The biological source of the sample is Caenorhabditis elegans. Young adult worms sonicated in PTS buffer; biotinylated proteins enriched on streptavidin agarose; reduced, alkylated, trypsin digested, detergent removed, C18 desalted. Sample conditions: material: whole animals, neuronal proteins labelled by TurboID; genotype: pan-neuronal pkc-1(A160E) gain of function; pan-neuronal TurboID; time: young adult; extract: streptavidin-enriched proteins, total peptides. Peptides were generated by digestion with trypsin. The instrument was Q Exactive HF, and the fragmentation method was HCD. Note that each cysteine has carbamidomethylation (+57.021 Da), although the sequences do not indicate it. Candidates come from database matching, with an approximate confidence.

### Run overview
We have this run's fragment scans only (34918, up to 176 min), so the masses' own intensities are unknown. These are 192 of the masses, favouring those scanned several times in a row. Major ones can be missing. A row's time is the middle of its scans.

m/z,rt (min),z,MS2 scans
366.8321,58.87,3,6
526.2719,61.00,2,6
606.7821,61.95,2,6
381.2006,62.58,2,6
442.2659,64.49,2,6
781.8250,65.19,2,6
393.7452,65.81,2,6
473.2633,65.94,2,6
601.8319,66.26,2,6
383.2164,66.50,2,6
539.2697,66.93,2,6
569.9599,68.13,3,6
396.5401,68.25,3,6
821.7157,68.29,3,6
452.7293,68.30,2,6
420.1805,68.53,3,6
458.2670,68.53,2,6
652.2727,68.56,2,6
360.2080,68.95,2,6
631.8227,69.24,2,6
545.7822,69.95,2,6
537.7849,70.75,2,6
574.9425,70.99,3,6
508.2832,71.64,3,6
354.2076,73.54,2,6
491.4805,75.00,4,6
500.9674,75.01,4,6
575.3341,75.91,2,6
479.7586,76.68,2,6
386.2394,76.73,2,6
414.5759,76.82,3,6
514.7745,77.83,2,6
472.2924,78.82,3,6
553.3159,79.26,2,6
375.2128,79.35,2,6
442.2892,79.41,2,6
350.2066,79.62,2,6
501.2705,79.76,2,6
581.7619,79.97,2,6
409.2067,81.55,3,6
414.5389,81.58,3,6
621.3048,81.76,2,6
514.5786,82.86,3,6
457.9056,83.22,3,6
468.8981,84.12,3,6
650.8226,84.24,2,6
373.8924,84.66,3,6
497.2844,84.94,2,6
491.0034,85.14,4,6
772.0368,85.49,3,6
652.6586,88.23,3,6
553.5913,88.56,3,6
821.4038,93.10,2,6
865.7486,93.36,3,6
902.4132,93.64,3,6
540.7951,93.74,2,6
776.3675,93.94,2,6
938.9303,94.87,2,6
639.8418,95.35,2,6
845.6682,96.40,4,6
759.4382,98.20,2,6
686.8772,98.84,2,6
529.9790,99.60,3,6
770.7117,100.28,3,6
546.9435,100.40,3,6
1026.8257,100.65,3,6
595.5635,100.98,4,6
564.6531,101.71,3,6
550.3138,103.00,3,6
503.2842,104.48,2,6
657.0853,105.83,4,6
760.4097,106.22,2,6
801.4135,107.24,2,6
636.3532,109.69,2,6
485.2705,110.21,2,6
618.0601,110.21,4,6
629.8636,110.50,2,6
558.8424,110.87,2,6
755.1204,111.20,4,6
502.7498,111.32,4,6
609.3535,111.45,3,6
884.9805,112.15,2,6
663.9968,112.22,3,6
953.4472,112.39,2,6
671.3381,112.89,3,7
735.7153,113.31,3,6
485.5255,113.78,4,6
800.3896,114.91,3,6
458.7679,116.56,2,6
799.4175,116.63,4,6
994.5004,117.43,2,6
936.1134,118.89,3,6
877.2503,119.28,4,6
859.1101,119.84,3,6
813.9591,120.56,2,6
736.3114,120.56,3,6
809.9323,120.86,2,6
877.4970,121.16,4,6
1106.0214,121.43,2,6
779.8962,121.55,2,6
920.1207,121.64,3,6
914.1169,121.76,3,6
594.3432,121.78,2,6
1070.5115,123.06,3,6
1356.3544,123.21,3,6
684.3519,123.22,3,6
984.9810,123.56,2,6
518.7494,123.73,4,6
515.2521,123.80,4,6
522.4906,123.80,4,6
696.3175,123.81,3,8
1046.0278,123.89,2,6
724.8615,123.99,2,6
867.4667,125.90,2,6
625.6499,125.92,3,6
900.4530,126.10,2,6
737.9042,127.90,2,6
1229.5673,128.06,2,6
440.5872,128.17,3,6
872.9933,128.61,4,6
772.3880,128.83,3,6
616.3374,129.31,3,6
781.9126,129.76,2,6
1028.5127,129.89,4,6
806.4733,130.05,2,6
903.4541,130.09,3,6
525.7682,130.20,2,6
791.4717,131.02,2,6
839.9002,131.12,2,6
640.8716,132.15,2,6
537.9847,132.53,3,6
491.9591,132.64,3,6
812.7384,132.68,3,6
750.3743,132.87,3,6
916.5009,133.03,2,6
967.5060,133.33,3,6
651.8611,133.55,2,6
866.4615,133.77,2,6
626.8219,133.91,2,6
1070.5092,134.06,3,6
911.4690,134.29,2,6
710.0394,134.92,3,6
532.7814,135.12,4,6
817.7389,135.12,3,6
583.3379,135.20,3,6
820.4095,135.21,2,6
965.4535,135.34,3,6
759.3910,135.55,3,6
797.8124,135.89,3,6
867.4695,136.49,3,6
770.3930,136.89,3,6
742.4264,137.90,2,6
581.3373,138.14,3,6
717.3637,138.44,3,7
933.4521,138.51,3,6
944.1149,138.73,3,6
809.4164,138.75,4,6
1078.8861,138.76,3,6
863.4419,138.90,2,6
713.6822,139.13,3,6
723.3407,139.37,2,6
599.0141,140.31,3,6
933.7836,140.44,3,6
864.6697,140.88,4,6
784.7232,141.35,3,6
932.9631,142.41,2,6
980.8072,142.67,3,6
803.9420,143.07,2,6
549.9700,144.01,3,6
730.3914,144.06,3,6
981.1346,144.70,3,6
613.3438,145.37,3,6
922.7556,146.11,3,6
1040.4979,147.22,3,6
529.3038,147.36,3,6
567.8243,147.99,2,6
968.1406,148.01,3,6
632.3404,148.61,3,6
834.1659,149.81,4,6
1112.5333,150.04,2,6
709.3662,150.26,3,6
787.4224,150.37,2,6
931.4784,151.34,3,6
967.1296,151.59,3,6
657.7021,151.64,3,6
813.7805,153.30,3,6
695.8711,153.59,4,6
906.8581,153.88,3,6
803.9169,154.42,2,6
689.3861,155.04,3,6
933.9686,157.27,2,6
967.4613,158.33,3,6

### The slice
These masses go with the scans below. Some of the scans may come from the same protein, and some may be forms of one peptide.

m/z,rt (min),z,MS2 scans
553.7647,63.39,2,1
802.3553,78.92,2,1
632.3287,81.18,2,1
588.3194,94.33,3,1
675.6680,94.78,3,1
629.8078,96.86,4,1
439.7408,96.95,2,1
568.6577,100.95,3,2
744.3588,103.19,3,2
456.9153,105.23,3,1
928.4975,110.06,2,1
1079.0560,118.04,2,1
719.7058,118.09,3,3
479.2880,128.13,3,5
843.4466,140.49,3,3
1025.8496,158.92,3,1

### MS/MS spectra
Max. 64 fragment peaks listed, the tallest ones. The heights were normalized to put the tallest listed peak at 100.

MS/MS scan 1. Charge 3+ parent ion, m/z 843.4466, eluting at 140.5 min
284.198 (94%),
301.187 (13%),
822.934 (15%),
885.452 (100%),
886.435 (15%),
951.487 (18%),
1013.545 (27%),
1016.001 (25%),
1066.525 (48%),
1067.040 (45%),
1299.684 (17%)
Fragment matches:
  284.198 b3
  301.187 y3
  822.934 y14^2+
  885.452 y8
  951.487 y16^2+
  1013.545 y9
  1016.001 y17^2+
  1066.525 y18^2+
Best candidate: LGILTEEQFAQWVKPENMLGPK, 90%

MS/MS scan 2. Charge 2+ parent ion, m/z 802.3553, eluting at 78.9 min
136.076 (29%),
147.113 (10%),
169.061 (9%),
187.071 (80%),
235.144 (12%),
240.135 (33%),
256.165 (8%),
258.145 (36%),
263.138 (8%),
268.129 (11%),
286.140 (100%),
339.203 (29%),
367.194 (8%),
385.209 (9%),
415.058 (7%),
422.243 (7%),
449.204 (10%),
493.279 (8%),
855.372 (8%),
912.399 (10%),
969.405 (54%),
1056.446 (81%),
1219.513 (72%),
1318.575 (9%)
Fragment matches:
  136.076 immonium Y
  147.113 y1
  169.061 b2-18
  187.071 b2
  235.144 int VY-28
  256.165 int GVV
  258.145 a3
  263.138 int VY
  268.129 b3-18
  286.140 b3
  367.194 b4-18
  385.209 b4
  422.243 y3
  493.279 y4
  855.372 y7
  912.399 y8
  969.405 y9
  1056.446 y10
  1219.513 y11
  1318.575 y12
Best candidate: EGVVYSGGSCDAFQK, 99%

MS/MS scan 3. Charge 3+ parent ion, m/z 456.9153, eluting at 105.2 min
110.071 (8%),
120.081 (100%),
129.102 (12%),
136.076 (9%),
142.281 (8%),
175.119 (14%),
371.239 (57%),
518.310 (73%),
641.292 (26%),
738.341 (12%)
Fragment matches:
  120.081 immonium F
  136.076 immonium Y
  175.119 y1
  371.239 y3
  518.310 y4
  641.292 b5
  738.341 b6
Best candidate: SFKYDPIFPVR, 99%

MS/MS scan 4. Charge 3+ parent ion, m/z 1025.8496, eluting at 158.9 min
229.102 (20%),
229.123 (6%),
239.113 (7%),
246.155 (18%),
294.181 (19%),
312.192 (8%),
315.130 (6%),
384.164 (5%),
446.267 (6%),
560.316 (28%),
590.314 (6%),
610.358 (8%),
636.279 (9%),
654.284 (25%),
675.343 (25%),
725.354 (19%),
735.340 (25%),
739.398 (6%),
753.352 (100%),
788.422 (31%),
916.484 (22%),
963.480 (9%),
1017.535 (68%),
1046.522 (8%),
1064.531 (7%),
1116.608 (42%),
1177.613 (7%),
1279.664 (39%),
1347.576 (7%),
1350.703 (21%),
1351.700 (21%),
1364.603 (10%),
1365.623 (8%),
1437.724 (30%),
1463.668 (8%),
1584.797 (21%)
Fragment matches:
  239.113 b2
  246.155 y2
  294.181 int PLT-18
  312.192 int PLT
  315.130 int QDA
  446.267 y4
  560.316 y5
  610.358 int PLTLGQ
  636.279 b6-18
  654.284 b6
  675.343 y6
  725.354 a7
  735.340 b7-18
  753.352 b7
  788.422 y7
  916.484 y8
  963.480 b9
  1017.535 y9
  1046.522 b10-18
  1064.531 b10
  1116.608 y10
  1177.613 b11
  1279.664 y11
  1350.703 y12
  1351.700 y12 M+1
  1437.724 y13
  1584.797 y14
Best candidate: THTQDAVPLTLGQEFSAYVTQLDNSIAR, 99%

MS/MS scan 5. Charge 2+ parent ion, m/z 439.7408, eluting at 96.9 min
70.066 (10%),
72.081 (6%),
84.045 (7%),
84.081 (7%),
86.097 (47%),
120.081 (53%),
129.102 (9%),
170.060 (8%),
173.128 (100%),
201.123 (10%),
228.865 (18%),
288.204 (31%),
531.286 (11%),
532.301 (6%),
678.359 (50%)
Fragment matches:
  84.045 immonium Q-17
  86.097 immonium L/I
  120.081 immonium F
  173.128 a2
  201.123 b2
  288.204 y2
  531.286 y4
  678.359 y5
Best candidate: SIFQDLR, 90%

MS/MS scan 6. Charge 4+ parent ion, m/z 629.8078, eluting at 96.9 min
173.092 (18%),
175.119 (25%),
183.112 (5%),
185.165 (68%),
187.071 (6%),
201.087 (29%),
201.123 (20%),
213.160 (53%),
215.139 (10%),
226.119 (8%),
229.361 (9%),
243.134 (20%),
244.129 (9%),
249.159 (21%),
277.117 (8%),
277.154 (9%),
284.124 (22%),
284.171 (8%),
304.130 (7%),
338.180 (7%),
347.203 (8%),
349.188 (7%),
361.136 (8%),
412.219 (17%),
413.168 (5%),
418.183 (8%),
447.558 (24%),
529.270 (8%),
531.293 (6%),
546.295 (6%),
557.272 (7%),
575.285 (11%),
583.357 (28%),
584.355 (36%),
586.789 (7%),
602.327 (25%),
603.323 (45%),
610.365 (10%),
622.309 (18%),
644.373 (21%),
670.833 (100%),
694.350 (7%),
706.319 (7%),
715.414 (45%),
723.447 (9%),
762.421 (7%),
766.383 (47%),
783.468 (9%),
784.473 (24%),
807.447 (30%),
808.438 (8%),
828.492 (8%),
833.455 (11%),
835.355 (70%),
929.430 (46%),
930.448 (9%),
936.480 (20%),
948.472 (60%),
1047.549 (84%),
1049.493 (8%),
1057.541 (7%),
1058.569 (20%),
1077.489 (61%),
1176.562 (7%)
Fragment matches:
  175.119 y1
  284.124 int PAD
  347.203 y3
  412.219 int PADK
  418.183 b7^2+
  447.558 y12^3+
  529.270 y9^2+
  546.295 y5
  575.285 int PADKY
  586.789 y10^2+
  603.323 y6
  622.309 y11^2+
  670.833 y12^2+
  706.319 b6
  766.383 y7
  835.355 b7
  1049.493 a9
  1057.541 y9
  1077.489 b9
  1176.562 b10
Best candidate: ERDTFGELEVPADKYYGAQTAR, 99%
Likely co-fragmented peptide: IVVDATQLAAMK (2+, m/z 630.36): b2 213.160, y3 349.188, y7 762.421, y8 833.455, y10 1047.549

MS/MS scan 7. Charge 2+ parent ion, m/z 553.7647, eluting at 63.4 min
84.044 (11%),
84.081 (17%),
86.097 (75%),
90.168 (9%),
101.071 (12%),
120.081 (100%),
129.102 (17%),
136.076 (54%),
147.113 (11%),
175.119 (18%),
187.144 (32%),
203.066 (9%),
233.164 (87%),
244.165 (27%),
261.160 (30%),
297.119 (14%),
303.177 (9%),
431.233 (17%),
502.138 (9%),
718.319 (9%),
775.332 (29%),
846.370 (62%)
Fragment matches:
  84.044 immonium Q-17
  86.097 immonium L/I
  101.071 immonium Q
  120.081 immonium F
  175.119 y1
  233.164 a2
  261.160 b2
  303.177 y3
  431.233 y4
  775.332 y7
  846.370 y8
Best candidate: FLANDDQGAR, 99%

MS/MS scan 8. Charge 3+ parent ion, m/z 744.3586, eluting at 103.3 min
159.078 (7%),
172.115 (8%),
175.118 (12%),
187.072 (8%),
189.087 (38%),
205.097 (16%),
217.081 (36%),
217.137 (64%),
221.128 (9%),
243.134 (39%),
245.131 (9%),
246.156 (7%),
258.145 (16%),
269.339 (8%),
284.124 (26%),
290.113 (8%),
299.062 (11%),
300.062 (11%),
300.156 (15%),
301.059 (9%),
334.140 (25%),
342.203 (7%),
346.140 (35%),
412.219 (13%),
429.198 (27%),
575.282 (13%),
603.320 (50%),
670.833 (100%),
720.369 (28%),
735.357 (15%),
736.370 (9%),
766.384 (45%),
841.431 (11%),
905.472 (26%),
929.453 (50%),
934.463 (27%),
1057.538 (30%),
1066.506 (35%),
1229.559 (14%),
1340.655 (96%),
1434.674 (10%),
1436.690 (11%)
Relative to scan 6, the neutral mass is about 285.15 Da lighter. Recurring here: that scan's y1, y6, y7, y9 and y12^2+.
Fragment matches:
  159.078 int GE-28
  175.118 y1
  187.072 int GE
  189.087 a2
  205.097 int FG
  217.081 b2
  243.134 int EL
  246.156 y2
  284.124 int PAD
  300.156 int GEL
  334.140 int FGE
  342.203 int LEV
  346.140 b3-18
  412.219 int PADK
  429.198 int GELE
  575.282 int PADKY
  603.320 y6
  670.833 y12^2+
  720.369 y13^2+
  766.384 y7
  841.431 y15^2+
  929.453 y8
  934.463 y17^2+
  1057.538 y9
  1340.655 y12
Best candidate: DTFGELEVPADKYYGAQTAR, 99%

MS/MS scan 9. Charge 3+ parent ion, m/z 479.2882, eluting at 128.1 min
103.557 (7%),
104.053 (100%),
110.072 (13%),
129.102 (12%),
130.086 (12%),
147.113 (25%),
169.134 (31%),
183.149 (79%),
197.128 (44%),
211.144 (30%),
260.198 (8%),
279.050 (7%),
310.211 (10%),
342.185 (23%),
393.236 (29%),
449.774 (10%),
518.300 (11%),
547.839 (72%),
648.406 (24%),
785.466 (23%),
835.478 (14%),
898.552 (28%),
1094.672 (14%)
Fragment matches:
  104.053 immonium M
  110.072 immonium H
  129.102 y1-18
  130.086 y1-17
  147.113 y1
  169.134 int PV-28
  183.149 int PI-28
  197.128 int PV
  211.144 int PI
  260.198 y2
  310.211 int IPV
  342.185 b3
  393.236 y7^2+
  449.774 y8^2+
  547.839 y10^2+
  648.406 y6
  785.466 y7
  898.552 y8
  1094.672 y10
Best candidate: MPIPVIHAFGILK, 99%

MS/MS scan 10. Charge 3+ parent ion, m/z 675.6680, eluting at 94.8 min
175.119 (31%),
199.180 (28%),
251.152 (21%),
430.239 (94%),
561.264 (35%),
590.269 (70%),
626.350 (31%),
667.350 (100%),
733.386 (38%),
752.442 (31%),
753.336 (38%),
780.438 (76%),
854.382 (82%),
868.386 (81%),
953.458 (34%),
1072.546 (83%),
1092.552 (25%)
Fragment matches:
  175.119 y1
  430.239 y4
  590.269 y5
  667.350 b6
  752.442 a7
  753.336 y6
  780.438 b7
  854.382 y7
  953.458 y8
  1072.546 b9
Best candidate: ARPEVNIYEVTYCPTGR, 99%

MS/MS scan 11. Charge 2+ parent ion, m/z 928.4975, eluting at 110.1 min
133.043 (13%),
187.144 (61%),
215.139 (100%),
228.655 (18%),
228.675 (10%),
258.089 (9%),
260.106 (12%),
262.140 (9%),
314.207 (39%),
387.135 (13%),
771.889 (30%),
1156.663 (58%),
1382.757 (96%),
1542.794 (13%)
Fragment matches:
  133.043 immonium C(cam)
  187.144 a2
  215.139 b2
  258.089 int CP
  260.106 int VC
  262.140 y2
  314.207 b3
  387.135 int CPE
  771.889 y14^2+
  1156.663 y11
  1382.757 y13
  1542.794 y14
Best candidate: TLVCPEPTQLATLAVDK, 90%

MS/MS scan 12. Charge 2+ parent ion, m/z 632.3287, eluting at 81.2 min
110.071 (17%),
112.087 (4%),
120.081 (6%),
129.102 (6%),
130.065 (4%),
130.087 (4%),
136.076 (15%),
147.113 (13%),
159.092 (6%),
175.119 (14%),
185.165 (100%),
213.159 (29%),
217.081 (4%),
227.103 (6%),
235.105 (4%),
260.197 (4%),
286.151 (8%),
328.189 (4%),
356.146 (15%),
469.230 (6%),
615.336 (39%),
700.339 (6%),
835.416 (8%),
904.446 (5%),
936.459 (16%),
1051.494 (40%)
Fragment matches:
  129.102 y1-18
  130.087 y1-17
  136.076 immonium Y
  147.113 y1
  185.165 a2
  213.159 b2
  217.081 int DT
  227.103 int PE
  260.197 y2
  328.189 b3
  356.146 int PEE
  469.230 int PEEI
  615.336 y5
  835.416 y7
  936.459 y8
  1051.494 y9
Best candidate: LVDTGYPEEIK, 99%

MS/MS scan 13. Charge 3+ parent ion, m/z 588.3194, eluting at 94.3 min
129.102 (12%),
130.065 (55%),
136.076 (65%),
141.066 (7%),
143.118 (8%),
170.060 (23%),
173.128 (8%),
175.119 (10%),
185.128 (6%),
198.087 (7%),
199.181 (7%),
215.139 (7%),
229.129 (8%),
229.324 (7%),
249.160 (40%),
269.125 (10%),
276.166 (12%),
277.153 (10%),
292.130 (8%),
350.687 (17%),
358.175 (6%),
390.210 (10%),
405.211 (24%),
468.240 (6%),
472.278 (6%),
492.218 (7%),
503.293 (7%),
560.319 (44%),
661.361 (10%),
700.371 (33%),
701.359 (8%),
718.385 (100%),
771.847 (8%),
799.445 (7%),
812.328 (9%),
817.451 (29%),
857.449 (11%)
Fragment matches:
  136.076 immonium Y
  175.119 y1
  185.128 int LA
  249.160 a2
  276.166 y2
  277.153 b2
  292.130 int YQ
  350.687 y7-18^2+
  390.210 y3
  405.211 b3
  503.293 y4
  560.319 y5
  661.361 y6
  700.371 b7-17
  701.359 y7-17
  718.385 y7
  799.445 y8-18
  817.451 y8
  857.449 b9-18
Best candidate: LYQLAAGGTAVGTGLNTR, 99%

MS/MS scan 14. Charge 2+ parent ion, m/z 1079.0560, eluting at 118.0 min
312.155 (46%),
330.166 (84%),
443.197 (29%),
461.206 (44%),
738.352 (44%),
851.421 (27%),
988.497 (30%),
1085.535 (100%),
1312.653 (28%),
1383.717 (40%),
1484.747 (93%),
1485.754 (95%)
Fragment matches:
  312.155 b3-18
  330.166 b3
  443.197 b4-18
  461.206 b4
  738.352 y7
  851.421 y8
  988.497 y9
  1085.535 y10
  1312.653 y12
  1383.717 y13
  1484.747 y14
  1485.754 y14 M+1
Best candidate: ESLMLVTALNPHIGYDNAAK, 90%

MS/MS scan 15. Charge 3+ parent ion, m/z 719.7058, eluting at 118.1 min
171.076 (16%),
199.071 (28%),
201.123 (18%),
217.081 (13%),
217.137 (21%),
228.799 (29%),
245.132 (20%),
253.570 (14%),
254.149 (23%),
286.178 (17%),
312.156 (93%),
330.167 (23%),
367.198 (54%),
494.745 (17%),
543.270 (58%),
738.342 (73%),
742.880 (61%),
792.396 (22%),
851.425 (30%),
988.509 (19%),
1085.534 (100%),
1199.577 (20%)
The same neutral mass as scan 14, in a different charge state and at about the same time. The peaks in common include scan 14's b3, y7, y8 and y10.
Fragment matches:
  199.071 b2-18
  201.123 y2-17
  217.081 b2
  217.137 int LM-28
  245.132 int LM
  286.178 int TAL
  312.156 b3-18
  330.167 b3
  494.745 y9^2+
  543.270 y10^2+
  738.342 y7
  742.880 y14^2+
  851.425 y8
  1085.534 y10
  1199.577 y11
Best candidate: ESLMLVTALNPHIGYDNAAK, 90%

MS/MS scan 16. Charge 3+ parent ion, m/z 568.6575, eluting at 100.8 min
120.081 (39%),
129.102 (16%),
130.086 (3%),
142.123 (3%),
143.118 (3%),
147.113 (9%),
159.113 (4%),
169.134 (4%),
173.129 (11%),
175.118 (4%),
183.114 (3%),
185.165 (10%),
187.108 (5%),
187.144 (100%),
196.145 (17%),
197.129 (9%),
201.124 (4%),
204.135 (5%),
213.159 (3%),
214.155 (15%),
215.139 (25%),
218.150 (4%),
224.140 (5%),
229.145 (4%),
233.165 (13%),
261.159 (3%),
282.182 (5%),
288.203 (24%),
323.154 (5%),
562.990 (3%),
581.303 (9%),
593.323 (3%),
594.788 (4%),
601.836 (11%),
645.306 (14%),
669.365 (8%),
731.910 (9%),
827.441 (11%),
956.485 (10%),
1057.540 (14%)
Fragment matches: no assignments
Best candidate: unassigned

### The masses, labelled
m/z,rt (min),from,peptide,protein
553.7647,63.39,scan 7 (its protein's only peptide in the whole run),FLANDDQGAR,C2 domain-containing protein (G5EDP5) (rests on one peptide)
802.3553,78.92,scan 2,EGVVYSGGSCDAFQK,ntfc-1
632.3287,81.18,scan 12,LVDTGYPEEIK,ntfc-1
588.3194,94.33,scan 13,LYQLAAGGTAVGTGLNTR,fum-1
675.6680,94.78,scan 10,ARPEVNIYEVTYCPTGR,F55F8.3
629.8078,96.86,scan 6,ERDTFGELEVPADKYYGAQTAR,fum-1
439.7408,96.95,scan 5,SIFQDLR,ntfc-1
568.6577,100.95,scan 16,unassigned,-
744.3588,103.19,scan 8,DTFGELEVPADKYYGAQTAR,fum-1
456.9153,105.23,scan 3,SFKYDPIFPVR,ntfc-1
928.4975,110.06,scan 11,TLVCPEPTQLATLAVDK,F55F8.3
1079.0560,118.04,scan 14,ESLMLVTALNPHIGYDNAAK,fum-1
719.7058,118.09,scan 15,ESLMLVTALNPHIGYDNAAK,fum-1
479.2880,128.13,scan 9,MPIPVIHAFGILK,fum-1
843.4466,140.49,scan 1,LGILTEEQFAQWVKPENMLGPK,fum-1
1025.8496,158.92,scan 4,THTQDAVPLTLGQEFSAYVTQLDNSIAR,fum-1

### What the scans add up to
- Scans 1, 4, 6, 8, 9, 13, 14 and 15: 7 peptides of Probable fumarate hydratase, mitochondrial (fum-1, O17214). These scans cover residues 44-65, 79-91, 225-252, 260-277, 442-461 and 480-501 of its 501 residues.
- Scans 2, 3, 5 and 12: 4 peptides of Cytosolic purine 5'-nucleotidase (ntfc-1, Q95X21). These scans cover residues 58-79, 178-184 and 295-309 of its 559 residues.
- Scans 10 and 11: 2 peptides of Periodic tryptophan protein 2 homolog (F55F8.3, P91341). These scans cover residues 439-455 and 687-703 of its 910 residues.